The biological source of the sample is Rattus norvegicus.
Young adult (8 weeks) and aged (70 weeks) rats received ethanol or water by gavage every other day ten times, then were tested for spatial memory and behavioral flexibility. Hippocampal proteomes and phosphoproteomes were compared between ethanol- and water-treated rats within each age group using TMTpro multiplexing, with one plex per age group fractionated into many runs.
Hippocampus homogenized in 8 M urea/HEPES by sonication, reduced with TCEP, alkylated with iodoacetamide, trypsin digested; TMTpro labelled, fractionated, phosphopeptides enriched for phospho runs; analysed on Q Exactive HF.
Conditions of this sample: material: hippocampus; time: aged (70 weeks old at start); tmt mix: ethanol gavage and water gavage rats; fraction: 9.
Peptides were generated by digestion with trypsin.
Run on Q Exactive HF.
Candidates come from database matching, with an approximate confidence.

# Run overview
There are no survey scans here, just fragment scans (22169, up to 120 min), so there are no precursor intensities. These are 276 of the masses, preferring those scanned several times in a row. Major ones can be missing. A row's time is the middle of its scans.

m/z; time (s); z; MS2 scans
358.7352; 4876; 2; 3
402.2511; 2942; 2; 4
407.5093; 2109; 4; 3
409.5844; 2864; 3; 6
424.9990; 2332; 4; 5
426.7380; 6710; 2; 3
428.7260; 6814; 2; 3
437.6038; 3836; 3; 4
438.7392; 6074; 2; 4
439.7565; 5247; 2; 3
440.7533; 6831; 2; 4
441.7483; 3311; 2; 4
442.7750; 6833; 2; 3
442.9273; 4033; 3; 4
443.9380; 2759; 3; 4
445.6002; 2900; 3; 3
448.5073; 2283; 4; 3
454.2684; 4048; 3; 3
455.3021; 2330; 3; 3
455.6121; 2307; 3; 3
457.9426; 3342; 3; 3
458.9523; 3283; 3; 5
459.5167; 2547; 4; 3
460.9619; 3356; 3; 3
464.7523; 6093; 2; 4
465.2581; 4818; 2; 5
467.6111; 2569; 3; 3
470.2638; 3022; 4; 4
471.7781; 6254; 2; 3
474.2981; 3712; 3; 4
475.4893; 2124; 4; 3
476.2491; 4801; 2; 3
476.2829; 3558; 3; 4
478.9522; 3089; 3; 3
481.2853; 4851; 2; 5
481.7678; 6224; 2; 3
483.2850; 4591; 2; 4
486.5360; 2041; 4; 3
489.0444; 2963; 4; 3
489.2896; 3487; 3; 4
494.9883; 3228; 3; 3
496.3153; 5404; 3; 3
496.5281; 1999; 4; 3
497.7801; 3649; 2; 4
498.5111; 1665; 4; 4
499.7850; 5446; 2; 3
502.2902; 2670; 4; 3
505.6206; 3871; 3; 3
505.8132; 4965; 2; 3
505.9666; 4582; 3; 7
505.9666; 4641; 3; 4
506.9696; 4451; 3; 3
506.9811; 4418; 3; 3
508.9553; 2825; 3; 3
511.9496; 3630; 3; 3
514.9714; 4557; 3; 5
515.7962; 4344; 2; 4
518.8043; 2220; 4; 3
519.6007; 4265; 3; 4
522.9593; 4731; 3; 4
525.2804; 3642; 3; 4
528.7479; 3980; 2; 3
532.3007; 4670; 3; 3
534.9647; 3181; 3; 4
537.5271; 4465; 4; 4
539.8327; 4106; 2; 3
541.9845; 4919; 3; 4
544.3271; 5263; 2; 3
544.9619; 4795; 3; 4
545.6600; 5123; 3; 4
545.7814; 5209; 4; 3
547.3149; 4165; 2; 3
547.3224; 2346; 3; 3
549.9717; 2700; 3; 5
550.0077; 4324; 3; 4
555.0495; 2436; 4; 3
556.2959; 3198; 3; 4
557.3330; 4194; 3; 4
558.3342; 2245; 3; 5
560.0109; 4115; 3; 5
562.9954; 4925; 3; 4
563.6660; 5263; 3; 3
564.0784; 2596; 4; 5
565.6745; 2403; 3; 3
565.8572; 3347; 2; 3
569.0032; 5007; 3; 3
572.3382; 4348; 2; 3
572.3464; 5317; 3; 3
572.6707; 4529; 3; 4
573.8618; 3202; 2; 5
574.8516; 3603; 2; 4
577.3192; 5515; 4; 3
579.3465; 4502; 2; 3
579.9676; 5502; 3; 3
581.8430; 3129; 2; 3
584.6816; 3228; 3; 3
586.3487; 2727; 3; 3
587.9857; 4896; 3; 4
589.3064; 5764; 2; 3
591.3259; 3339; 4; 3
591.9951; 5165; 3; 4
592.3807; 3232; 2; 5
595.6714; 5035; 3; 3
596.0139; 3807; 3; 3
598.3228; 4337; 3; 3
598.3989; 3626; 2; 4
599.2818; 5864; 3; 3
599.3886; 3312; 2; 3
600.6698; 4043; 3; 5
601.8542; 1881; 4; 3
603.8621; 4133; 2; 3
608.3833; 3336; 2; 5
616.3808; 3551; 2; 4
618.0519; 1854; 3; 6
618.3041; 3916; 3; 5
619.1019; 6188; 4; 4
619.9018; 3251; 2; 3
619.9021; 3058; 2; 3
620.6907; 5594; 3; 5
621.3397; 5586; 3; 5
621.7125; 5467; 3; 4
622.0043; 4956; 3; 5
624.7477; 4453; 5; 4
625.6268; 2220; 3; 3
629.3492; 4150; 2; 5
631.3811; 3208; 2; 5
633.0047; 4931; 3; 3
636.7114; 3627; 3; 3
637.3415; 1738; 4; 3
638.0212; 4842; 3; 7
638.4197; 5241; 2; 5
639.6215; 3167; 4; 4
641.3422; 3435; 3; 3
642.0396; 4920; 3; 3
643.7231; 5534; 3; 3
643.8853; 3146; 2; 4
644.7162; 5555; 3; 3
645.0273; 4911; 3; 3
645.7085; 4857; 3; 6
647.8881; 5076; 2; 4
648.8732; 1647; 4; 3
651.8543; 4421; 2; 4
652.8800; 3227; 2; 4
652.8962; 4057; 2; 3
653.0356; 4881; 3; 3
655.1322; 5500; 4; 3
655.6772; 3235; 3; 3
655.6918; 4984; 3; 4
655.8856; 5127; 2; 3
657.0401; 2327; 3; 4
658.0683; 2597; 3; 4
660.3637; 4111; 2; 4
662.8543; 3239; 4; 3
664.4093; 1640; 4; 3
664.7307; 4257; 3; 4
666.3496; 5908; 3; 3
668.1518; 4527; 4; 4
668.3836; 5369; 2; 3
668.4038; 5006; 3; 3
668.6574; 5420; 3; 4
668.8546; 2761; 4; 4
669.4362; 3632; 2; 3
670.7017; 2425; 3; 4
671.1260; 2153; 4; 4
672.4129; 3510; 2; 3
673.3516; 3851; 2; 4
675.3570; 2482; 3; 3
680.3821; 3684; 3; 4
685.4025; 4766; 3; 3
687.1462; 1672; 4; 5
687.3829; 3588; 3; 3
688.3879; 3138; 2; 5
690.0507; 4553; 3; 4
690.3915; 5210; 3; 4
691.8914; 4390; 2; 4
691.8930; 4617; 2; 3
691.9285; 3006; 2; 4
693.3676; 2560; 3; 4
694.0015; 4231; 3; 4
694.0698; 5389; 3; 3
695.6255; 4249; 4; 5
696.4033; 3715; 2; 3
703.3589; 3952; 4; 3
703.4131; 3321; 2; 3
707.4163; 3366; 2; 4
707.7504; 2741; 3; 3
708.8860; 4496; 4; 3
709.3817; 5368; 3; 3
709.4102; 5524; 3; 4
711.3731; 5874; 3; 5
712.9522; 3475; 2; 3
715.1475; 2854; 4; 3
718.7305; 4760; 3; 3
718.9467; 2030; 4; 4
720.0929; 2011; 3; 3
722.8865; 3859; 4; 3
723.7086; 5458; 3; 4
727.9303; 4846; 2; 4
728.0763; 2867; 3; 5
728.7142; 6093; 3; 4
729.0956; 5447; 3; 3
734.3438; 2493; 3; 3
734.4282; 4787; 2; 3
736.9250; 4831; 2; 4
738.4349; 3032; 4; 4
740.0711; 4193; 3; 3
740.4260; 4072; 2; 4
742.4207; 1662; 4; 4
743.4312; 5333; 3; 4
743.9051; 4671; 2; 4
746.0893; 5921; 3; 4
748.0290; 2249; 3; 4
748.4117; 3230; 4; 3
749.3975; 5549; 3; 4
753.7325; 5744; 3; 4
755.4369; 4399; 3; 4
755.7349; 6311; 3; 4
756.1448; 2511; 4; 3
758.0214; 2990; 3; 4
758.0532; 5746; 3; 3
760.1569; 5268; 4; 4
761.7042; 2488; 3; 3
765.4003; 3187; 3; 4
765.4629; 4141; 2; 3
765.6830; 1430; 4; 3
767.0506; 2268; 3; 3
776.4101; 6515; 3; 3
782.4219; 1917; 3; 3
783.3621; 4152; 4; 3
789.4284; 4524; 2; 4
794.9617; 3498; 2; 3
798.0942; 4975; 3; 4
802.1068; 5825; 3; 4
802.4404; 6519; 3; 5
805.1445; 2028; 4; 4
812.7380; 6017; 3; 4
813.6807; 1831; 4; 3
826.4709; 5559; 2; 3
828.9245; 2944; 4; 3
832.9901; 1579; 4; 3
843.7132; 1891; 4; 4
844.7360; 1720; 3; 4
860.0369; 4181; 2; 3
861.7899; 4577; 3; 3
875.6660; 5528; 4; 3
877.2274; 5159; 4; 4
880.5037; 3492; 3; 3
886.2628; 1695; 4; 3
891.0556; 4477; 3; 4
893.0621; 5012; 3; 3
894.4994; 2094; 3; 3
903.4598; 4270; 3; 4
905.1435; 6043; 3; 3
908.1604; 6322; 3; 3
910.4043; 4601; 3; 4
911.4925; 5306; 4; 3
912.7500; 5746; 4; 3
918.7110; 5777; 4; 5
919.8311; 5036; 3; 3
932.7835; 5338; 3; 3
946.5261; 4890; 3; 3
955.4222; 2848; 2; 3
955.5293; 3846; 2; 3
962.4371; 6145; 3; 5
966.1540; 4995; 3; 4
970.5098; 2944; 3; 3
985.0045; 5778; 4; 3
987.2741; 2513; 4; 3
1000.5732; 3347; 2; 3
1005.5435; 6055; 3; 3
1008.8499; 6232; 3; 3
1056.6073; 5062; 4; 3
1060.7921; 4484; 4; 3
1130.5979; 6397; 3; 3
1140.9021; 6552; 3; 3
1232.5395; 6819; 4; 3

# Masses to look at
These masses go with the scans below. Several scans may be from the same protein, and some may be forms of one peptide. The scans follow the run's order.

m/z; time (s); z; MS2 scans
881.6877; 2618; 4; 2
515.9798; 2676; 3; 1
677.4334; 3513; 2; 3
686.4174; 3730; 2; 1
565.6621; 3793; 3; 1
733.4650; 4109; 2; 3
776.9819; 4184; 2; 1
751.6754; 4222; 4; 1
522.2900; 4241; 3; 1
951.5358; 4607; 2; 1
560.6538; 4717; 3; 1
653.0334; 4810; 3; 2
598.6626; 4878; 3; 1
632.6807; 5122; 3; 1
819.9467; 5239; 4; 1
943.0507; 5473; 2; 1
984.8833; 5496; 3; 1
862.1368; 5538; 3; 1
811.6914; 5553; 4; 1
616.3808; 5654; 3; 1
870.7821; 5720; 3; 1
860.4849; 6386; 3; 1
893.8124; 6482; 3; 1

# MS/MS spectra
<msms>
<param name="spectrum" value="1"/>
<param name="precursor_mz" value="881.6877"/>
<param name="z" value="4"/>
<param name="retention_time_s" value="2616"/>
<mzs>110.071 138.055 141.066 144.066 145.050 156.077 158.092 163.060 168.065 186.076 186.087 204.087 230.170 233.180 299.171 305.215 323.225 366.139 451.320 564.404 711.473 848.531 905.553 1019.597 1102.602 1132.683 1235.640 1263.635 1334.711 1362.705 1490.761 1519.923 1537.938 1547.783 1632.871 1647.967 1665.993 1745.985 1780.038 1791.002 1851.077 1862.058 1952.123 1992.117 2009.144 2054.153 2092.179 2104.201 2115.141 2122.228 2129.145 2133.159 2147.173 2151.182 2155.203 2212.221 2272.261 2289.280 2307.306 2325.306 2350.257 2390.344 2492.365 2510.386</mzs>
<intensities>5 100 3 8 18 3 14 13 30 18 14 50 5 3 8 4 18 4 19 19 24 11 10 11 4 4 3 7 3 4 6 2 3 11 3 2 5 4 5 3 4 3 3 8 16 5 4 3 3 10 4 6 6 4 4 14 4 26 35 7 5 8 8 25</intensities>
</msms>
Labelled peaks: HexNAc fragment oxonium = 138.055, HexNAc oxonium = 204.087, Y0 = 2307.306, HexNAc-2H2O oxonium = 168.065, Y1 = 2510.386, y_3 = 711.473, y_2 = 564.404, y_1 = 451.320, HexNAc-H2O oxonium = 186.076, internal AN = 186.087, internal AN-CO = 158.092, y_6 = 1019.597, y_4 = 848.531, y_5 = 905.553, HexNAc fragment oxonium = 144.066, H immonium = 110.071, HexHexNAc oxonium = 366.139, y_7 = 1132.683, tag ion = 305.215
ID: [+304.2071]-NALGTAN[+1216.4229]QTINGHFLK[+304.2071]
Estimated confidence: probable, 90%
Source protein: NT-3 growth factor receptor (Ntrk3, Q03351)

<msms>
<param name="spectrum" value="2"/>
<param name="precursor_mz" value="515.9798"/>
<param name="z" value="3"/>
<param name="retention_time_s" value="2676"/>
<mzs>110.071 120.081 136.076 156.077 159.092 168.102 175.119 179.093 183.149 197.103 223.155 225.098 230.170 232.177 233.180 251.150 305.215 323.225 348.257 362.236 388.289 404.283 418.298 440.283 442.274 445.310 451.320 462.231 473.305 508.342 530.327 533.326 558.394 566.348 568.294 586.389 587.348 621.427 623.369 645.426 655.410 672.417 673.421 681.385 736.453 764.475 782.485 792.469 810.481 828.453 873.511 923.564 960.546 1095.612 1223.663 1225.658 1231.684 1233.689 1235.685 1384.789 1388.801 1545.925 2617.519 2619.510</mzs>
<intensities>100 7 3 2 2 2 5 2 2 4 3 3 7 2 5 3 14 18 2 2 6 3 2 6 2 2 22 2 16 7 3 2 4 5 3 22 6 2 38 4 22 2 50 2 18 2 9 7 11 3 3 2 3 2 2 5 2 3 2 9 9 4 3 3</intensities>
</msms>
Labelled peaks: y_1 = 451.320, tag ion = 305.215, y_2 = 508.342, b_4 = 587.348, prec = 1545.925, b_7 = 828.453, b_3 = 530.327, b_10 = 1095.612, y_3 = 621.427, b_1 = 362.236
ID: [+304.2071]-GPAGPSGPIGK[+304.2071]
Estimated confidence: probable, 90%
Source protein: Collagen alpha-2(I) chain (Col1a2, P02466)
Likely interfering peptide: [+304.2071]-PALSHLGDK[+304.2071] (3+, m/z 515.98): b_2 = 473.305, y_2 = 566.348, b_3 = 586.389, y_3 = 623.369, b_4 = 673.421, y_4 = 736.453, b_5 = 810.481, y_5 = 873.511, b_6 = 923.564, y_6 = 960.546

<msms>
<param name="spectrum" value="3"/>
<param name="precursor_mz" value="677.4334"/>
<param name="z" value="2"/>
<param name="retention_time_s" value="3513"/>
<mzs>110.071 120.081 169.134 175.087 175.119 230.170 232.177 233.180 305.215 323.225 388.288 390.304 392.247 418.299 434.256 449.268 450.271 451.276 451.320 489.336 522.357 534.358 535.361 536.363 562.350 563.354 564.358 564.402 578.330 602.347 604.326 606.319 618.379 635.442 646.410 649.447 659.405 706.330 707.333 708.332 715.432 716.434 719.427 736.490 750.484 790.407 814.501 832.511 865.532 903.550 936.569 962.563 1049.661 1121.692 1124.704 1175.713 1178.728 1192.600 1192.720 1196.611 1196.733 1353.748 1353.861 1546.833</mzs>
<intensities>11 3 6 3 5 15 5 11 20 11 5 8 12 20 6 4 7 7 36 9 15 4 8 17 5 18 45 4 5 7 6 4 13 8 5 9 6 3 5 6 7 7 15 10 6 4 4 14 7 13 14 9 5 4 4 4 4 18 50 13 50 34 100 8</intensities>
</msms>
Labelled peaks: prec = 1353.861, y_1 = 451.320, b_1 = 418.299, tag ion = 305.215, b_4 = 719.427, y_2 = 522.357, b_5 = 832.511, y_6 = 936.569, b_3 = 618.379, b_6 = 903.550, y_4 = 736.490, b_2 = 489.336, a_1 = 390.304, y_3 = 635.442, y_5 = 865.532, b_5-H2O = 814.501
ID: [+304.2071]-LAETLAK[+304.2071]
Estimated confidence: secure, 99%
Source protein: Ran GTPase-activating protein 1 (Rangap1, A0A0G2K5R3)

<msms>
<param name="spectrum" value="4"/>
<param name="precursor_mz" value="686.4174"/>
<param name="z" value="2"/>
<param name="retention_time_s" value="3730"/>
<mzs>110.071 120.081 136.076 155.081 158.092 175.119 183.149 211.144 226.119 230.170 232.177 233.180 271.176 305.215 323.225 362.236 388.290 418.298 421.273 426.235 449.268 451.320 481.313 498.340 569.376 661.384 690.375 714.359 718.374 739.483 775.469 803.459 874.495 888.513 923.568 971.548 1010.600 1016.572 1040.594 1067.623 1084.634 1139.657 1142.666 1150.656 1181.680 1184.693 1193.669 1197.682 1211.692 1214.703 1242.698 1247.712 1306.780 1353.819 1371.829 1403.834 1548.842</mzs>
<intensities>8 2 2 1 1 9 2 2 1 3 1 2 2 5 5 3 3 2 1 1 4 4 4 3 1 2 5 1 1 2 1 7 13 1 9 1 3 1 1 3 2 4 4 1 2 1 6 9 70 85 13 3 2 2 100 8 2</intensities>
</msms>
Labelled peaks: prec = 1371.829, b_7 = 874.495, y_9 = 923.568, y_1 = 175.119, b_6 = 803.459, b_5 = 690.375, tag ion = 305.215, b_2 = 449.268, y_4-NH3 = 481.313, y_4 = 498.340, y_10 = 1010.600, b_1 = 362.236, y_2-NH3 = 271.176, b_9 = 1084.634, y_7 = 739.483, a_2 = 421.273, y_5 = 569.376, b_8 = 971.548, y_1-NH3 = 158.092, a_6 = 775.469
ID: [+304.2071]-GSPSGLAPILR
Estimated confidence: secure, 99%
Source protein: Anion exchange protein 3 (Slc4a3, P23348)

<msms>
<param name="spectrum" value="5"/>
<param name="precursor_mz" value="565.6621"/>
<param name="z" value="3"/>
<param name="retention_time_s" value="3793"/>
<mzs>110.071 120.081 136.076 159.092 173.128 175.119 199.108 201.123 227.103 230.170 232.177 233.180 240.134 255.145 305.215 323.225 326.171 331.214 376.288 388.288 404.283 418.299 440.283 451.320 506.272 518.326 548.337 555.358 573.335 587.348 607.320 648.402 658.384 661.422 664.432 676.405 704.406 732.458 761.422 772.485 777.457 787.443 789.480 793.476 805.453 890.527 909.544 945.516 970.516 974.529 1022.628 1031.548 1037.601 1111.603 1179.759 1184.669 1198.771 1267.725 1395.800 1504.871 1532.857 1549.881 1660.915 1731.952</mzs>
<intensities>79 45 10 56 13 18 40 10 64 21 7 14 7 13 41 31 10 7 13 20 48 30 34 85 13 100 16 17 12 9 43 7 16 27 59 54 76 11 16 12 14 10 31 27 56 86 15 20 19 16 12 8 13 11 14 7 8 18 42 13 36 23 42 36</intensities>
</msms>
Labelled peaks: b_2 = 518.326, y_5 = 890.527, y_1 = 451.320, b_3 = 704.406, y_3 = 664.432, b_4 = 805.453, W immonium = 159.092, a_3 = 676.405, b_1 = 404.283, tag ion = 305.215, y_4 = 793.476, y_2-NH3 = 548.337, a_4 = 777.457, a_1 = 376.288, b_4-H2O = 787.443, internal PEV = 326.171, b_6 = 1031.548
ID: [+304.2071]-VNWTPEVNK[+304.2071]
Estimated confidence: secure, 99%
Source protein: Structural maintenance of chromosomes flexible hinge domain containing 1 (Smchd1, A0A8I6GAU4)

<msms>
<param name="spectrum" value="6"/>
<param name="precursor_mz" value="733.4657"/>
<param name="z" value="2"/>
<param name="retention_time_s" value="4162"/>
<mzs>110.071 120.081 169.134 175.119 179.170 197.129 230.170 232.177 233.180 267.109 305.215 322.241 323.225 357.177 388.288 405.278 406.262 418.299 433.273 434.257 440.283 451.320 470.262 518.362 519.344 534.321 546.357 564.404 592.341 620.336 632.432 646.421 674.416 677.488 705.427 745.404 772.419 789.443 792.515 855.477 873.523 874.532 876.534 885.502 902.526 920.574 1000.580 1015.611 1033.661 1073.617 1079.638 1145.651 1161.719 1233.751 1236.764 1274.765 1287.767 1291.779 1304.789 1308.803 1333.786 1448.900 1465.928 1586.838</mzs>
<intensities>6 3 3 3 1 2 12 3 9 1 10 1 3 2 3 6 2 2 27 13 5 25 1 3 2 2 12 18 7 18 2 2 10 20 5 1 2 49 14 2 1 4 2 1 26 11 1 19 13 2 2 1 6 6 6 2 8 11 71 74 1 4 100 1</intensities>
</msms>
Labelled peaks: prec = 1465.928, b_4 = 789.443, b_1 = 433.273, b_5 = 902.526, y_1 = 451.320, y_3 = 677.488, b_6 = 1015.611, y_2 = 564.404, y_4 = 792.515, y_6 = 1033.661, b_2 = 546.357, y_5 = 920.574, b_3 = 674.416, tag ion = 305.215, a_1 = 405.278, a_5 = 874.532, a_2 = 518.362, internal LQD = 357.177, a_3 = 646.421, b_4-NH3 = 772.419, b_5-NH3 = 885.502, internal LQDI = 470.262
ID: [+304.2071]-QLQDILK[+304.2071]
Estimated confidence: secure, 99%
Source protein: Protein rogdi homolog (Rogdi, Q4V7D2)

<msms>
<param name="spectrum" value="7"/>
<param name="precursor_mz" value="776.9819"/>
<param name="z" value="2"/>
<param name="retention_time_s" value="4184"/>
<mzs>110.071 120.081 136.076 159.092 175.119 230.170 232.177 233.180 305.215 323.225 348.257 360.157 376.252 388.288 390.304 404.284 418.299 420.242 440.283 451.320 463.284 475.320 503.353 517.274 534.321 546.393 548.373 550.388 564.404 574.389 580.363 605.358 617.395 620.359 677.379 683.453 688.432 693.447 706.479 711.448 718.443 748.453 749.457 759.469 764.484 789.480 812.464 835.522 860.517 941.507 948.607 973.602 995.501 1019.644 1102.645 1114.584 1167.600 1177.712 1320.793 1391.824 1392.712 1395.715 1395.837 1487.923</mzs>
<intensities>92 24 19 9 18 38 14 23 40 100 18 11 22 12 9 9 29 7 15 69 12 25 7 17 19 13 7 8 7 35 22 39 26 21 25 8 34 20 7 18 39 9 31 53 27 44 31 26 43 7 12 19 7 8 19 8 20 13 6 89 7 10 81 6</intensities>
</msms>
Labelled peaks: y_1 = 451.320, b_6 = 789.480, b_7 = 860.517, tag ion = 305.215, b_5 = 718.443, b_4 = 605.358, y_4 = 764.484, y_5 = 835.522, b_1 = 376.252, y_2 = 580.363, y_3 = 693.447, b_8 = 973.602, b_3 = 534.321, b_9 = 1102.645, a_1 = 348.257, y_9 = 1177.712, y_6 = 948.607, b_2 = 463.284, y_7 = 1019.644
ID: [+304.2071]-ASAALAALEK[+304.2071]
Estimated confidence: secure, 99%
Source protein: Spermatid perinuclear RNA-binding protein (Strbp, A0ABK0M762)

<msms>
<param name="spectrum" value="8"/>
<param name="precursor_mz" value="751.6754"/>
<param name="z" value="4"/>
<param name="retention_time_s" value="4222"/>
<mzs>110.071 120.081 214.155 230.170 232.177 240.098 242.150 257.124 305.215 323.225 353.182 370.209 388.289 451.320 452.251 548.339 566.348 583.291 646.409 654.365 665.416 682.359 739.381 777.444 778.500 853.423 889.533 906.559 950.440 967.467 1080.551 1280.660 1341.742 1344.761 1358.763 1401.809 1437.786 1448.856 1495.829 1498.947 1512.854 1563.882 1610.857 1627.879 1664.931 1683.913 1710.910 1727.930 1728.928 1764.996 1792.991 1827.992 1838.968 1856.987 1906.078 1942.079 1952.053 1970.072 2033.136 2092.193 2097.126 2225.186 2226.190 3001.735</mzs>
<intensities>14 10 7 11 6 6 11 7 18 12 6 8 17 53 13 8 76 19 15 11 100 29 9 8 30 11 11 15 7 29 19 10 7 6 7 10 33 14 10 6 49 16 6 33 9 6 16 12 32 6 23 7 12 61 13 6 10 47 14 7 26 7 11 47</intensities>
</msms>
Labelled peaks: y_3 = 665.416, y_2 = 566.348, b_11 = 1856.987, y_1 = 451.320, b_8 = 1512.854, b_12 = 1970.072, b_9 = 1627.879, b_10 = 1728.928, y_4 = 778.500, b_6 = 967.467, b_3 = 682.359, b_11-CH4SO = 1792.991, b_2 = 583.291, b_7 = 1080.551, tag ion = 305.215, b_9-CH4SO = 1563.882, b_10-H2O = 1710.910, y_5 = 906.559, b_8-CH4SO = 1448.856, b_1 = 452.251, b_12-CH4SO = 1906.078, b_11-H2O = 1838.968, y_5-NH3 = 889.533, a_3 = 654.365, b_14 = 2226.190, b_5 = 853.423, internal QL = 242.150, b_12-H2O = 1952.053, b_8-NH3 = 1495.829, b_4 = 739.381, b_10-CH4SO = 1664.931, y_2-H2O = 548.339, internal QLQ = 370.209, internal K[+304.2071]DTQ = 777.444, internal QQ = 257.124, b_6-NH3 = 950.440, internal QL-CO = 214.155, b_9-NH3 = 1610.857, a_12 = 1942.079
ID: [+304.2071]-M[+15.9949]MVGNNLK[+304.2071]DTQLQQIVDK[+304.2071]
Estimated confidence: favoured, 65%
Could also be: [+304.2071]-MM[+15.9949]VGNNLK[+304.2071]DTQLQQIVDK[+304.2071] (outside chance, 35%)
The doubt is over which residue is modified.
Source protein: Calcineurin subunit B type 1 (Ppp3r1, P63100)

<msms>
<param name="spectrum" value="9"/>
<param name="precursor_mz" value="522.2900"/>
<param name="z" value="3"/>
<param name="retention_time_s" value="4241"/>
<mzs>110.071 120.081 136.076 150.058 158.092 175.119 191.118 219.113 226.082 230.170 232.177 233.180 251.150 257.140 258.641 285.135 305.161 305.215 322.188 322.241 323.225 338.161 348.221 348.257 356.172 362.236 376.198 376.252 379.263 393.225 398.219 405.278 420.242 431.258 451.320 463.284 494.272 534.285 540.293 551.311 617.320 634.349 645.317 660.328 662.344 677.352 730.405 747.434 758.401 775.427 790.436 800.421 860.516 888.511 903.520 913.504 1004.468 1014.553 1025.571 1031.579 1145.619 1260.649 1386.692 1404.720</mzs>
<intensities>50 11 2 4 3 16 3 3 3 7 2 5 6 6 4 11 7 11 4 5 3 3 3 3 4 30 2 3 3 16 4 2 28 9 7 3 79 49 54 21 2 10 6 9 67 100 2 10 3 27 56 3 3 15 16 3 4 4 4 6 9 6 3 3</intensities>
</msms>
Labelled peaks: y_5 = 677.352, b_3 = 662.344, y_6 = 790.436, y_4 = 540.293, H immonium = 110.071, b_2 = 534.285, b_1 = 420.242, b_4 = 775.427, y_1 = 175.119, y_3 = 393.225, y_7 = 903.520, b_5 = 888.511, F immonium = 120.081, tag ion = 305.215, internal HF = 285.135, a_3 = 634.349, a_4 = 747.434, y_5-NH3 = 660.328, y_9 = 1145.619, y_2-NH3 = 305.161, internal HF-CO = 257.140, b_3-NH3 = 645.317, internal LH = 251.150, y_8 = 1031.579, y_2 = 322.188, y_8-NH3 = 1014.553, b_6 = 1025.571, internal HFA = 356.172, internal LHF = 398.219, y_1-NH3 = 158.092, b_4-NH3 = 758.401, a_5 = 860.516, internal FA = 219.113, internal FA-CO = 191.118, y_3-NH3 = 376.198
ID: [+304.2071]-N[+0.9840]NQLLHFAFR
Estimated confidence: secure, 98%
Source protein: Protein rogdi homolog (Rogdi, Q4V7D2)

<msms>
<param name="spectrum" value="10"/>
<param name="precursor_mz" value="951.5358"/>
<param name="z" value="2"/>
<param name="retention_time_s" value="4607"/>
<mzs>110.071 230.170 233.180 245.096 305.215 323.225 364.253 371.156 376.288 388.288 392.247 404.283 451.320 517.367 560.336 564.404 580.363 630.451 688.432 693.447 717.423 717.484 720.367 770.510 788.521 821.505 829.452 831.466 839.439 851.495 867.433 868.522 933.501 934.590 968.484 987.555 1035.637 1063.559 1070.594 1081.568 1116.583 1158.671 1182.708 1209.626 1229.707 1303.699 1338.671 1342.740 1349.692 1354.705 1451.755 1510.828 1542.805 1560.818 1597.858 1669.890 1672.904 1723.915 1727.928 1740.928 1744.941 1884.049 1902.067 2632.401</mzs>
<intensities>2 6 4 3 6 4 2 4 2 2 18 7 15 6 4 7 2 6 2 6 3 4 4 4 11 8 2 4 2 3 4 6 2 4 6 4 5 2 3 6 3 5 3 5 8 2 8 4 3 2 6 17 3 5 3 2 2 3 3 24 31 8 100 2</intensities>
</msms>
Labelled peaks: prec = 1902.067, b_1 = 392.247, y_10 = 1510.828, y_1 = 451.320, b_9 = 1338.671, y_4 = 821.505, y_2 = 564.404, b_6 = 968.484, y_3 = 693.447, tag ion = 305.215, b_10 = 1451.755, b_7 = 1081.568, b_8 = 1209.626, y_6 = 1035.637, y_5 = 934.590, b_4 = 720.367, b_5 = 867.433, b_3 = 560.336, y_8 = 1342.740, y_7 = 1182.708, a_1 = 364.253, b_7-H2O = 1063.559, a_5 = 839.439
ID: [+304.2071]-SPAC[+57.0215]FTLQELK[+304.2071]
Estimated confidence: secure, 99%
Source protein: Ran GTPase-activating protein 1 (Rangap1, A0A0G2K5R3)

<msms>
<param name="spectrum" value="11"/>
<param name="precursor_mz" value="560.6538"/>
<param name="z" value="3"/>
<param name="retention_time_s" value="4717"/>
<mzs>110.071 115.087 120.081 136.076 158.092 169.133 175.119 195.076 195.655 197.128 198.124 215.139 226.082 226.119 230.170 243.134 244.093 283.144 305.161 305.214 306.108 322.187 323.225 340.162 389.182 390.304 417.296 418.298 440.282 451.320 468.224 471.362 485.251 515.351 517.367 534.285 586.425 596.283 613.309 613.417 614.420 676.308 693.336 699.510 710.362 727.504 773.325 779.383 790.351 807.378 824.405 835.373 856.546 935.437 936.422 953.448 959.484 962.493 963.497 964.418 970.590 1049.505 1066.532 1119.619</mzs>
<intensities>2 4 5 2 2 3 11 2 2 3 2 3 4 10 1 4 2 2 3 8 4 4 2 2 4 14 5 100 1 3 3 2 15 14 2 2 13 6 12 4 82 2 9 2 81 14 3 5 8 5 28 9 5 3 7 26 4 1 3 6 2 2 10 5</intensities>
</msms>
Labelled peaks: b_1 = 418.298, b_3 = 614.420, y_5 = 710.362, y_6 = 824.405, y_7 = 953.448, y_3 = 485.251, b_2 = 515.351, a_1 = 390.304, b_4 = 727.504, a_3 = 586.425, y_4 = 613.309, y_1 = 175.119, y_8 = 1066.532, internal PQ = 226.119, y_5-NH3 = 693.336, tag ion = 305.214, y_7-NH3 = 936.422, y_4-NH3 = 596.283, b_5 = 856.546, F immonium = 120.081, y_6-NH3 = 807.378, internal PQY = 389.182, y_2 = 322.187, internal EN-H2O = 226.082, internal IE = 243.134, y_7-H2O = 935.437, y_2-NH3 = 305.161, y_3-NH3 = 468.224, internal PV-CO = 169.133, internal PV = 197.128, internal IE-CO = 215.139, y_1-NH3 = 158.092, internal PQ-CO = 198.124, y_8-NH3 = 1049.505, a_4 = 699.510, Y immonium = 136.076, internal NPQ = 340.162, internal EN = 244.093, b_6 = 970.590
ID: [+304.2071]-IPVIENPQYFR
Estimated confidence: secure, 99%
Source protein: NT-3 growth factor receptor (Ntrk3, Q03351)

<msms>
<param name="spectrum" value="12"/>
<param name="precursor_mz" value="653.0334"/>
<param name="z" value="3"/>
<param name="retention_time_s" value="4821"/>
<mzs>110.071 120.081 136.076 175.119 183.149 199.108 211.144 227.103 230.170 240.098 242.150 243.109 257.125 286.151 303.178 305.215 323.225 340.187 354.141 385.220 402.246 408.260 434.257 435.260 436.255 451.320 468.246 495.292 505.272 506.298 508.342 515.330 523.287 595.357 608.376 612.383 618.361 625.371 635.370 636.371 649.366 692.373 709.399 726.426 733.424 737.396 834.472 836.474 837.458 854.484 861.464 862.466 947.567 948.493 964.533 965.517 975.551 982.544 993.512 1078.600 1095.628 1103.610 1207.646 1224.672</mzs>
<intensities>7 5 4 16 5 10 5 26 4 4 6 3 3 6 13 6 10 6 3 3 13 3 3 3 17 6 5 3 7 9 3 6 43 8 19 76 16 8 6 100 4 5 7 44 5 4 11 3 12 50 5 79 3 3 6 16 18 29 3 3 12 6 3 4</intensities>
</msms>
Labelled peaks: b_3 = 636.371, b_5 = 862.466, y_5 = 612.383, y_7 = 854.484, y_6 = 726.426, b_2 = 523.287, y_8 = 982.544, internal PE = 227.103, a_3 = 608.376, b_6 = 975.551, b_1 = 436.255, y_8-NH3 = 965.517, y_1 = 175.119, b_3-H2O = 618.361, y_2 = 303.178, y_3 = 402.246, y_7-NH3 = 837.458, y_9 = 1095.628, a_5 = 834.472, internal PE-CO = 199.108, y_5-NH3 = 595.357, b_2-H2O = 505.272, y_6-NH3 = 709.399, b_7 = 1103.610, y_4 = 515.330, internal LQ = 242.150, internal LPE = 340.187, tag ion = 305.215, y_2-NH3 = 286.151, internal LP-CO = 183.149, b_4 = 733.424, internal LP = 211.144, internal PELQ = 468.246, y_10 = 1224.672, y_9-NH3 = 1078.600, y_10-NH3 = 1207.646, internal QN = 243.109, internal QQ = 257.125, a_1 = 408.260, y_3-NH3 = 385.220, a_2 = 495.292
ID: [+304.2071]-MSLPELQQNPLVQR
Estimated confidence: secure, 99%
Source protein: Calcineurin subunit B type 1 (Ppp3r1, P63100)

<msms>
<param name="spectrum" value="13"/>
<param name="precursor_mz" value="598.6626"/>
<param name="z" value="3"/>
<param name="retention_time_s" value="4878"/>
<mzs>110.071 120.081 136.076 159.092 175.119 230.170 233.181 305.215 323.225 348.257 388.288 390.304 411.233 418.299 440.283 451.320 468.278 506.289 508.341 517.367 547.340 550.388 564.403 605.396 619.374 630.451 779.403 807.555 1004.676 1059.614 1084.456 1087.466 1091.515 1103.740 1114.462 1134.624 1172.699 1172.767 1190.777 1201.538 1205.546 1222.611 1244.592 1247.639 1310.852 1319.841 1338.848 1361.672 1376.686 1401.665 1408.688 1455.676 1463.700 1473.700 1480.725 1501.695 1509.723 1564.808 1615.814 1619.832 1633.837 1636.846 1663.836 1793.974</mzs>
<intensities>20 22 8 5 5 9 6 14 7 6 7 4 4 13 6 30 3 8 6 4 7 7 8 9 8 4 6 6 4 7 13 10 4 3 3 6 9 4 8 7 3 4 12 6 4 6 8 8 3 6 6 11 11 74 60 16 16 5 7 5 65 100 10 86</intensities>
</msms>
Labelled peaks: prec = 1793.974, y_1 = 451.320, tag ion = 305.215, b_1 = 418.299, b_7 = 1244.592, b_2 = 547.340, y_2 = 550.388, y_7 = 1247.639, W immonium = 159.092, a_1 = 390.304, y_8 = 1376.686
ID: [+304.2071]-LELWC[+57.0215]TDVK[+304.2071] with a sodium ion in place of a proton (+21.982 Da); the site is not settled
Estimated confidence: outside chance, 30%
Could also be: none of these (favoured, 70%)
Source protein: 26S proteasome non-ATPase regulatory subunit 13 (Psmd13, B0BN93), if the peptide is right

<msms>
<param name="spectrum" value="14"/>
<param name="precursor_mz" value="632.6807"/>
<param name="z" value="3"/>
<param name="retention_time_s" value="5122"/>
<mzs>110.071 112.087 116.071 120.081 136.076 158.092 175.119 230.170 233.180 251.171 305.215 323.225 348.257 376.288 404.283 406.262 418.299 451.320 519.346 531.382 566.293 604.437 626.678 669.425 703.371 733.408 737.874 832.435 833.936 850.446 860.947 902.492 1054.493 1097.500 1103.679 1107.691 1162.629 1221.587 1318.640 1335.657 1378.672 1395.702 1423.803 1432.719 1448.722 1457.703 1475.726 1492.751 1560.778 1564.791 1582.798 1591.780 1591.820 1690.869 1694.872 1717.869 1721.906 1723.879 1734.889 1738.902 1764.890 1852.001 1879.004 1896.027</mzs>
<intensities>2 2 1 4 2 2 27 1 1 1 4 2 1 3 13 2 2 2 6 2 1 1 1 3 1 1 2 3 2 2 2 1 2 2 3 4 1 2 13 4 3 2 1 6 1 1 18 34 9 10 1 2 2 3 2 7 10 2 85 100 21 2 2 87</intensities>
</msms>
Labelled peaks: none made
ID: not identified

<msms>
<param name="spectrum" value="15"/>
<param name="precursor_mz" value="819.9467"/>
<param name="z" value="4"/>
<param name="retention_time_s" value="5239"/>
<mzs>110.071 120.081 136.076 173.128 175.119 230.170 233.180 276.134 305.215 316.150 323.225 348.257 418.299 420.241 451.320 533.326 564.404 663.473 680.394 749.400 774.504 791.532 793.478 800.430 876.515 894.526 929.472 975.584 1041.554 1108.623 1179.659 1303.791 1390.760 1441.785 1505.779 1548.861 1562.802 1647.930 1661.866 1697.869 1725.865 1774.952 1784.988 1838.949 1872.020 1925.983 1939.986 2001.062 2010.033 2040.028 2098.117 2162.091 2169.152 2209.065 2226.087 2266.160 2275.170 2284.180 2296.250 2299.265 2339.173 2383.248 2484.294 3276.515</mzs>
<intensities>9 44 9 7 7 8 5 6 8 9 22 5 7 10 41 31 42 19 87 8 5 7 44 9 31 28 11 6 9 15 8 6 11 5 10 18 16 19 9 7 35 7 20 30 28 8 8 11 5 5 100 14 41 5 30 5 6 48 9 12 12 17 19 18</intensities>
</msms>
Labelled peaks: F immonium = 120.081, y_2 = 564.404, y_1 = 451.320, b_9 = 1725.865, b_14 = 2226.087, b_10 = 1838.949, y_3 = 663.473, b_8 = 1562.802, b_14-CH4SO = 2162.091, b_15 = 2339.173, b_6 = 1390.760, b_7 = 1505.779, Y immonium = 136.076, b_9-CH4SO = 1661.866, tag ion = 305.215, b_11 = 1925.983, y_4 = 791.532, a_9 = 1697.869, b_1 = 418.299, b_10-CH4SO = 1774.952, b_15-CH4SO = 2275.170, b_7-CH4SO = 1441.785, b_12 = 2040.028, b_14-NH3 = 2209.065, y_4-NH3 = 774.504
ID: [+304.2071]-IYDM[+15.9949]DK[+304.2071]DGYISNGELFQVLK[+304.2071]
Estimated confidence: probable, 95%
Source protein: Calcineurin subunit B type 1 (Ppp3r1, P63100)

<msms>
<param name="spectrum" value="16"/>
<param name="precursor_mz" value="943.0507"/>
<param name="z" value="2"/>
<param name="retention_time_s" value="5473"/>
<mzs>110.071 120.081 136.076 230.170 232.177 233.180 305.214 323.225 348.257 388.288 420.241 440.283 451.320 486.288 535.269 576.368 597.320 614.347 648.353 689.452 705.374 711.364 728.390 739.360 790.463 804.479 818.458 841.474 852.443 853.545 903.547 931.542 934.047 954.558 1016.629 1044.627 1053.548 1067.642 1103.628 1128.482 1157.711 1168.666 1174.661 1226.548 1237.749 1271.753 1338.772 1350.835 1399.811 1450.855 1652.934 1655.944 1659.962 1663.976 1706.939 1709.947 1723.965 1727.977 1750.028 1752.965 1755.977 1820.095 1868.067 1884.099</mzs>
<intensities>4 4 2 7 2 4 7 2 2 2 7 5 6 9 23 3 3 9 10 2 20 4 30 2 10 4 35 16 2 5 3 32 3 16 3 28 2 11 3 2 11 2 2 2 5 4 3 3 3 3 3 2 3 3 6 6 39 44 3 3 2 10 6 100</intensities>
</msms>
Labelled peaks: tag ion = 305.214, y_1 = 451.320, b_5 = 804.479, b_8 = 1103.628, b_3 = 576.368, prec-H2O 2+ = 934.047, b_4 = 689.452, b_9 = 1174.661
ID: [+304.2071]-TAVLDAIDALM[+15.9949]K[+304.2071]
Estimated confidence: probable, 90%
Source protein: Ran GTPase-activating protein 1 (Rangap1, A0A0G2K5R3)

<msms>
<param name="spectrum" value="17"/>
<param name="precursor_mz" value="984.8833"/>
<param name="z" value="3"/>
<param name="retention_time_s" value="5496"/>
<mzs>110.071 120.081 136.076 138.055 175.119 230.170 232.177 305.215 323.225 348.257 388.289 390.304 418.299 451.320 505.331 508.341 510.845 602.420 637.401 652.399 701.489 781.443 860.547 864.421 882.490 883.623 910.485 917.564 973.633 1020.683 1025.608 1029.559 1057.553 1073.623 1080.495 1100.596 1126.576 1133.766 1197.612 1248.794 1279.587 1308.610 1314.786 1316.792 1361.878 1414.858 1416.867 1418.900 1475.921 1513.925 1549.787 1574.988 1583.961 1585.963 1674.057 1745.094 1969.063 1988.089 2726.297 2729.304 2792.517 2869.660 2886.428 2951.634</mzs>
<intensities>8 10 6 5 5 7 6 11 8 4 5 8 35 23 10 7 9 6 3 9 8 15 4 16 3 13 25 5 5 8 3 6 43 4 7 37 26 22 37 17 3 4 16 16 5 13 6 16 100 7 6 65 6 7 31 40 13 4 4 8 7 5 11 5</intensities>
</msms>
Labelled peaks: y_8 = 1475.921, y_9 = 1574.988, b_6 = 1057.553, y_11 = 1745.094, b_1 = 418.299, y_10 = 1674.057, b_5 = 910.485, y_1 = 451.320, y_4 = 1133.766, y_5 = 1248.794, y_7 = 1418.900, b_4 = 781.443, y_2 = 883.623, tag ion = 305.215, F immonium = 120.081, b_2 = 505.331, b_3 = 652.399, y_3 2+ = 510.845, y_3 = 1020.683, a_1 = 390.304, H immonium = 110.071, a_6 = 1029.559, y_6 = 1361.878, a_5 = 882.490, b_8 = 1279.587
ID: [+304.2071]-ISFEEFC[+47.9847]AVVGGLDIHK[+304.2071]K[+304.2071]
Estimated confidence: probable, 90%
Source protein: Calcineurin subunit B type 1 (Ppp3r1, P63100)

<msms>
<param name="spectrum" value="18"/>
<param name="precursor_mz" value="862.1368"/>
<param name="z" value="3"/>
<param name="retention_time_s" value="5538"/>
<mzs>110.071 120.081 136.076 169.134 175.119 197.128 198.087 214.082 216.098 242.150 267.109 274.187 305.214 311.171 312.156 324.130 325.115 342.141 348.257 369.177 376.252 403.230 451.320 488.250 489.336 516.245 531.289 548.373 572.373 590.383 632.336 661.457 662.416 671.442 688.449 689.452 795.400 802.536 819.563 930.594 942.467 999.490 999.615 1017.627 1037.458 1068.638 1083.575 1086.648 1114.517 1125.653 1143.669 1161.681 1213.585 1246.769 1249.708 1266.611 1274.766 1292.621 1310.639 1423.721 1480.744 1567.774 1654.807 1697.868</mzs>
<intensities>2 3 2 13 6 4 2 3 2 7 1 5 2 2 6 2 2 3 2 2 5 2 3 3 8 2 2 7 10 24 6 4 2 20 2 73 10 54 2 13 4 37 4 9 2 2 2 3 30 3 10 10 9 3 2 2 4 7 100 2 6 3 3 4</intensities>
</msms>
Labelled peaks: y_11 = 1310.639, b_4 = 689.452, b_5 = 802.536, y_8 = 999.490, y_9 = 1114.517, b_3 = 590.383, b_4-H2O = 671.442, b_6 = 930.594, internal PV-CO = 169.134, b_3-H2O = 572.373, y_6 = 795.400, b_9-H2O = 1143.669, b_9 = 1161.681, b_7 = 1017.627, y_10 = 1213.585, b_2 = 489.336, internal LQ = 242.150, y_11-H2O = 1292.621, internal PVD = 312.156, y_1 = 175.119, y_13 = 1480.744, y_5 = 632.336, b_1 = 376.252, y_2 = 274.187, b_10 = 1274.766, b_7-H2O = 999.615, y_7 = 942.467, internal PV = 197.128, a_4 = 661.457, F immonium = 120.081, y_15 = 1654.807, b_8-H2O = 1086.648, y_14 = 1567.774, a_10 = 1246.769, y_12 = 1423.721, internal QS-H2O = 198.087, a_1 = 348.257, Y immonium = 136.076, internal QS = 216.098, internal PVDG = 369.177, y_4 = 531.289, tag ion = 305.214, internal PVDGF = 516.245, y_3 = 403.230
ID: [+304.2071]-AITVLQSSGLPVDGFYTQEVR
Estimated confidence: secure, 99%
Source protein: Nucleoside-triphosphatase, cancer-related (Ntpcr, A0A8I6GIM3)

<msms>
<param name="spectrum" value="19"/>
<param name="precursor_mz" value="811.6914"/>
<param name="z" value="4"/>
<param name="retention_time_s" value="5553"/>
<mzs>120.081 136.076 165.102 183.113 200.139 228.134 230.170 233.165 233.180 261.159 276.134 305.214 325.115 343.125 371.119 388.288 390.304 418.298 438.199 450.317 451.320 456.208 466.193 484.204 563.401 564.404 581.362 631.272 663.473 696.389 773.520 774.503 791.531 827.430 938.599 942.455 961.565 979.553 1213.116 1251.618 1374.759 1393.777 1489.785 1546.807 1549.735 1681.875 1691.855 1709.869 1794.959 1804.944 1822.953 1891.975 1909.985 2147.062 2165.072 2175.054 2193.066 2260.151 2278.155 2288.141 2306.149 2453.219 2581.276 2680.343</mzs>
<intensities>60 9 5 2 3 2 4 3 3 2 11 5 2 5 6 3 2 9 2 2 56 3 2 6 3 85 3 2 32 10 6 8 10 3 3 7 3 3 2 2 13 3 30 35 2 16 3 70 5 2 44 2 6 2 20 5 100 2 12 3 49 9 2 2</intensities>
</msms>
Against scan 15, this peptide measures about 33.02 Da lighter. Shared peaks include scan 15's b_1, y_1, y_2, y_3 and y_4. Shifted by that mass: that scan's b_14 to 2193.066, b_15 to 2306.149.
Labelled peaks: b_14 = 2193.066, y_2 = 564.404, b_9 = 1709.869, F immonium = 120.081, y_1 = 451.320, b_15 = 2306.149, b_10 = 1822.953, b_8 = 1546.807, y_3 = 663.473, b_7 = 1489.785, a_14 = 2165.072, a_9 = 1681.875, b_6 = 1374.759, a_15 = 2278.155, internal FQ = 276.134, y_4 = 791.531, b_3 = 696.389, b_1 = 418.298, b_16 = 2453.219, Y immonium = 136.076, y_4-NH3 = 774.503, b_5 = 942.455, internal SN[-17.0265]GE = 371.119, y_4-H2O = 773.520, b_11 = 1909.985, b_14-H2O = 2175.054, tag ion = 305.214, a_10 = 1794.959, internal QV-CO = 200.139, b_15-H2O = 2288.141, b_2 = 581.362, b_9-H2O = 1691.855, y_5 = 938.599, internal LF-CO = 233.165, b_4 = 827.430, b_17 = 2581.276, b_10-H2O = 1804.944, a_1 = 390.304, b_11-H2O = 1891.975, b_18 = 2680.343, internal QV = 228.134, internal LF = 261.159
ID: [+304.2071]-IYDMDK[+304.2071]DGYISN[-17.0265]GELFQVLK[+304.2071]
Estimated confidence: favoured, 70%
Could also be: none of these (outside chance, 30%)
Source protein: Calcineurin subunit B type 1 (Ppp3r1, P63100), if the peptide is right

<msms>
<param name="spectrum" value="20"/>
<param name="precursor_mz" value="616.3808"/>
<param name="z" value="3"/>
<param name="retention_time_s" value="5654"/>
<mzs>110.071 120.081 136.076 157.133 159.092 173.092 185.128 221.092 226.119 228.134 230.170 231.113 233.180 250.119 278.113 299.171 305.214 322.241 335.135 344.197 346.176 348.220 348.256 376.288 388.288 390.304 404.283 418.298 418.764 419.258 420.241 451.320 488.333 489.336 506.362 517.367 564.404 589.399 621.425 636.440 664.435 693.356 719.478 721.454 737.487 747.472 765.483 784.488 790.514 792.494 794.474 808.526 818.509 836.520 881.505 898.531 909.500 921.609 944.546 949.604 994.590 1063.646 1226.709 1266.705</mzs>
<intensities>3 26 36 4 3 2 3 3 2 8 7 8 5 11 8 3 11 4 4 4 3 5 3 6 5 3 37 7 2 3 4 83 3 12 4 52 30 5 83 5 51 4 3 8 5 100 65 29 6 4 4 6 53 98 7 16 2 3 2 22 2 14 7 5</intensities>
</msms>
Labelled peaks: b_4-H2O = 747.472, b_5 = 836.520, y_1 = 451.320, y_3 = 621.425, b_4 = 765.483, b_5-H2O = 818.509, b_2 = 517.367, b_3 = 664.435, b_1 = 404.283, Y immonium = 136.076, y_2 = 564.404, y_4 = 784.488, F immonium = 120.081, b_6 = 949.604, y_5 = 898.531, b_7 = 1063.646, internal NY-CO = 250.119, tag ion = 305.214, internal NY = 278.113, internal LN = 228.134, b_8 = 1226.709, y_5-NH3 = 881.505, a_1 = 376.288, a_5 = 808.526, a_3 = 636.440, a_4 = 737.487, b_9-NH3 = 1266.705, internal AL-CO = 157.133, internal NYG = 335.135, internal YG = 221.092, internal AL = 185.128, a_6 = 921.609, internal ALN = 299.171, internal TA = 173.092, y_6-NH3 = 994.590
ID: [+304.2071]-VLFTALNYGLK[+304.2071]
Estimated confidence: secure, 99%
Source protein: Sphingomyelin phosphodiesterase (Smpd1, Q5XIA6)

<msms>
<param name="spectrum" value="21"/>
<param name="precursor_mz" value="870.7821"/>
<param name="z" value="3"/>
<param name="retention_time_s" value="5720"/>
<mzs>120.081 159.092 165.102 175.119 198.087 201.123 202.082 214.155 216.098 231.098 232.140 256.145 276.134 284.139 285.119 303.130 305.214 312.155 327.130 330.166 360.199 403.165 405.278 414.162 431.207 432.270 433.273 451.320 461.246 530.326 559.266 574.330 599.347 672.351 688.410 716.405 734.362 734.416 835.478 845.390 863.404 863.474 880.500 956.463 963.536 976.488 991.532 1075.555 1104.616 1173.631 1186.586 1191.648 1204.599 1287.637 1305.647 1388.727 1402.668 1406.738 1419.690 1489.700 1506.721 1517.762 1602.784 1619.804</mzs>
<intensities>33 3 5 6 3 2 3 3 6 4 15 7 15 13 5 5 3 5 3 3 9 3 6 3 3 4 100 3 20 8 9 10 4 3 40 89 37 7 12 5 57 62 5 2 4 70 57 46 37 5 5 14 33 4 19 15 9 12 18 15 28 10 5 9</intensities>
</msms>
Labelled peaks: b_1 = 433.273, b_3 = 716.405, y_8 = 976.488, b_4 = 863.474, b_5 = 991.532, y_7 = 863.404, y_9 = 1075.555, a_3 = 688.410, y_6 = 734.362, b_6 = 1104.616, F immonium = 120.081, y_10 = 1204.599, y_13 = 1506.721, y_4 = 461.246, y_11 = 1305.647, y_12 = 1419.690, y_13-NH3 = 1489.700, b_9-H2O = 1388.727, y_2 = 232.140, internal FQ = 276.134, b_7 = 1191.648, internal PW = 284.139, b_9 = 1406.738, a_4 = 835.478, b_10-H2O = 1517.762, y_5 = 574.330, y_3 = 360.199, internal PWFQ = 559.266, y_14 = 1619.804, y_12-NH3 = 1402.668, b_2 = 530.326, internal PW-CO = 256.145, internal NT = 216.098, a_1 = 405.278, y_1 = 175.119, y_7-H2O = 845.390, b_7-H2O = 1173.631, y_10-H2O = 1186.586, internal SNT-H2O = 285.119, internal SNT = 303.130, y_14-NH3 = 1602.784, internal TEV-H2O = 312.155, internal TE = 231.098, a_5 = 963.536, y_11-H2O = 1287.637, internal IEC[+57.0215] = 403.165, internal PWF = 431.207, tag ion = 305.214, internal NT-H2O = 198.087, internal PWFQL = 672.351, W immonium = 159.092, internal SN = 202.082, internal TEV = 330.166, internal LS = 201.123
ID: [+304.2071]-QPWFQLSNTEVIEC[+57.0215]ITQGR
Estimated confidence: secure, 99%
Source protein: NT-3 growth factor receptor (Ntrk3, Q03351)

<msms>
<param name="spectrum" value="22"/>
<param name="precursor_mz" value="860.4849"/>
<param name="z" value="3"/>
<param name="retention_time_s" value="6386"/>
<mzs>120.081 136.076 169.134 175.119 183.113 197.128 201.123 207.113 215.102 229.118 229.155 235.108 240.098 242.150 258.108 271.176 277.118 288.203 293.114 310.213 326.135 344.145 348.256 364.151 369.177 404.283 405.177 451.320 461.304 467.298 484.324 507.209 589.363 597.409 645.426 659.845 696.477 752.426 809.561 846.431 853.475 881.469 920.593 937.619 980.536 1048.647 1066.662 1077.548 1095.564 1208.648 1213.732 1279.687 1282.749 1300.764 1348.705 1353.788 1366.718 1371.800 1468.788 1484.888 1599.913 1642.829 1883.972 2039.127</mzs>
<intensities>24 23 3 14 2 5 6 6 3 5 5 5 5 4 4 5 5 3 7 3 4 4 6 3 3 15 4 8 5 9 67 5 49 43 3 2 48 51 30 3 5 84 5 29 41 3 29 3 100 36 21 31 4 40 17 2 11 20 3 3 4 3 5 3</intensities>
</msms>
Labelled peaks: b_7 = 1095.564, b_5 = 881.469, y_4 = 484.324, b_4 = 752.426, b_3 = 589.363, y_6 = 696.477, y_5 = 597.409, b_6 = 980.536, y_11 = 1300.764, b_8 = 1208.648, b_9 = 1279.687, y_7 = 809.561, y_9 = 1066.662, y_8 = 937.619, F immonium = 120.081, Y immonium = 136.076, y_10 = 1213.732, y_12 = 1371.800, b_10-H2O = 1348.705, b_1 = 404.283, y_1 = 175.119, b_10 = 1366.718, y_4-NH3 = 467.298, internal YE = 293.114, internal SF-CO = 207.113, internal EV-CO = 201.123, internal PV = 197.128, internal SF = 235.108, y_8-NH3 = 920.593, internal EV = 229.118, internal FE = 277.118, y_2-NH3 = 271.176, b_14 = 1883.972, internal EQ-H2O = 240.098, internal YEVD = 507.209, b_2 = 461.304, a_5 = 853.475, internal EVD-H2O = 326.135, internal EQ = 258.108, internal QL = 242.150, y_14 = 1599.913, internal EVD = 344.145, y_11-H2O = 1282.749, internal FEQ = 405.177, internal VLP = 310.213, internal VD = 215.102, internal SFE = 364.151, b_12 = 1642.829, y_13 = 1484.888, y_2 = 288.203, internal PV-CO = 169.134, y_9-H2O = 1048.647, b_7-H2O = 1077.548, y_12-H2O = 1353.788
ID: [+304.2071]-VGQYEVDLASFEQLVLPVLR
Estimated confidence: secure, 99%
Source protein: Nucleoside-triphosphatase, cancer-related (Ntpcr, A0A8I6GIM3)

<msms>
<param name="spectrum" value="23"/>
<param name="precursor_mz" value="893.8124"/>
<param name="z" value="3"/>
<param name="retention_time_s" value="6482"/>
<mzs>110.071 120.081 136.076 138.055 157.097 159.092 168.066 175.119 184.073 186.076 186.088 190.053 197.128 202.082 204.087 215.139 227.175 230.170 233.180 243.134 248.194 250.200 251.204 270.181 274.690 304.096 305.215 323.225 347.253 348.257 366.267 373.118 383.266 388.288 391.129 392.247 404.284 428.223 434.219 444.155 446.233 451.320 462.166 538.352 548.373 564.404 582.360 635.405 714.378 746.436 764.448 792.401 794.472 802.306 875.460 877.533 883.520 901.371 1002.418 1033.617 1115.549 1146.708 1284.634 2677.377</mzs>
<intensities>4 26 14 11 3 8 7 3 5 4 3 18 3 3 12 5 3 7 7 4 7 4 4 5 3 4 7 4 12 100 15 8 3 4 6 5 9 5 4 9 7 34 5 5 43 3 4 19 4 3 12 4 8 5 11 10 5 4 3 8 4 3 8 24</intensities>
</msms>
Labelled peaks: y_2 = 548.373, y_1 = 451.320, y_3 = 635.405, b_1 = 190.053, y_4 = 764.448, y_5 = 877.533, b_4-H2O = 444.155, b_3-H2O = 373.118, W immonium = 159.092, y_7 = 1033.617, tag ion = 305.215, b_3 = 391.129, b_4 = 462.166, internal LGV = 270.181, b_7-H2O = 802.306, b_2 = 304.096, b_8-H2O = 901.371, internal LGVL = 383.266, y_2 2+ = 274.690, y_8 = 1146.708, y_4-H2O = 746.436, b_9-H2O = 1002.418
ID: [+42.0106]-M[+15.9949]NSAEQTVTWLITLGVLESPK[+304.2071]
Estimated confidence: secure, 99%
Source protein: Rho guanine nucleotide exchange factor 7 (Arhgef7, A0A8I6AP31)

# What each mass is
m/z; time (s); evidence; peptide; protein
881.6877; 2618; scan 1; [+304.2071]-NALGTAN[+1216.4229]QTINGHFLK[+304.2071]; Ntrk3
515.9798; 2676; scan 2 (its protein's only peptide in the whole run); [+304.2071]-GPAGPSGPIGK[+304.2071]; Col1a2 (rests on one peptide)
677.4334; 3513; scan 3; [+304.2071]-LAETLAK[+304.2071]; Rangap1
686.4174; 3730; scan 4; [+304.2071]-GSPSGLAPILR; Slc4a3
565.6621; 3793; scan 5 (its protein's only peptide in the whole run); [+304.2071]-VNWTPEVNK[+304.2071]; Smchd1 (rests on one peptide)
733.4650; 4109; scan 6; [+304.2071]-QLQDILK[+304.2071]; Rogdi
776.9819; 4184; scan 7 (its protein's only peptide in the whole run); [+304.2071]-ASAALAALEK[+304.2071]; Strbp (rests on one peptide)
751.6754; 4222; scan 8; [+304.2071]-M[+15.9949]MVGNNLK[+304.2071]DTQLQQIVDK[+304.2071] (site uncertain); Ppp3r1
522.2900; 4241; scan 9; [+304.2071]-N[+0.9840]NQLLHFAFR; Rogdi
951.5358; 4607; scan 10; [+304.2071]-SPAC[+57.0215]FTLQELK[+304.2071]; Rangap1
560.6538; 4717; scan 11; [+304.2071]-IPVIENPQYFR; Ntrk3
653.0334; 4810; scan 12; [+304.2071]-MSLPELQQNPLVQR; Ppp3r1
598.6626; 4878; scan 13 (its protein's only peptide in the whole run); [+304.2071]-LELWC[+57.0215]TDVK[+304.2071], carrying a sodium ion in place of a proton (+21.982 Da) at an undetermined site (only a guess); Psmd13, if the peptide is right (rests on one peptide)
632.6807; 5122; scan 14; no label; -
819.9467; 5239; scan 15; [+304.2071]-IYDM[+15.9949]DK[+304.2071]DGYISNGELFQVLK[+304.2071]; Ppp3r1
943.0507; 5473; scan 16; [+304.2071]-TAVLDAIDALM[+15.9949]K[+304.2071]; Rangap1
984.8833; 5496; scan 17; [+304.2071]-ISFEEFC[+47.9847]AVVGGLDIHK[+304.2071]K[+304.2071]; Ppp3r1
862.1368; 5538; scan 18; [+304.2071]-AITVLQSSGLPVDGFYTQEVR; Ntpcr
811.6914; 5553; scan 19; [+304.2071]-IYDMDK[+304.2071]DGYISN[-17.0265]GELFQVLK[+304.2071] (uncertain); Ppp3r1, if the peptide is right
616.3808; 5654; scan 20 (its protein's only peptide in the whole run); [+304.2071]-VLFTALNYGLK[+304.2071]; Smpd1 (rests on one peptide)
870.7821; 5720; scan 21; [+304.2071]-QPWFQLSNTEVIEC[+57.0215]ITQGR; Ntrk3
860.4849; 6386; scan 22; [+304.2071]-VGQYEVDLASFEQLVLPVLR; Ntpcr
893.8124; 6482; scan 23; [+42.0106]-M[+15.9949]NSAEQTVTWLITLGVLESPK[+304.2071]; Arhgef7

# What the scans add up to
- Scans 1, 11 and 21: 3 peptides of NT-3 growth factor receptor (Ntrk3, Q03351). These scans cover residues 382-397, 508-518 and 794-812 of its 864 residues.
- Scans 3, 10 and 16: 3 peptides of Ran GTPase-activating protein 1 (Rangap1, A0A0G2K5R3). These scans cover residues 57-63, 186-196 and 535-546 of its 634 residues.
- Scans 6 and 9: 2 peptides of Protein rogdi homolog (Rogdi, Q4V7D2). These scans cover residues 33-39 and 94-103 of its 287 residues.
- Scans 8, 12, 15 and 17: 4 peptides of Calcineurin subunit B type 1 (Ppp3r1, P63100). These scans cover residues 44-57, 98-135 and 148-165 of its 170 residues. Scan 19 may belong here too.
- Scans 18 and 22: 2 peptides of Nucleoside-triphosphatase, cancer-related (Ntpcr, A0A8I6GIM3). These scans cover residues 83-103 and 139-158 of its 251 residues.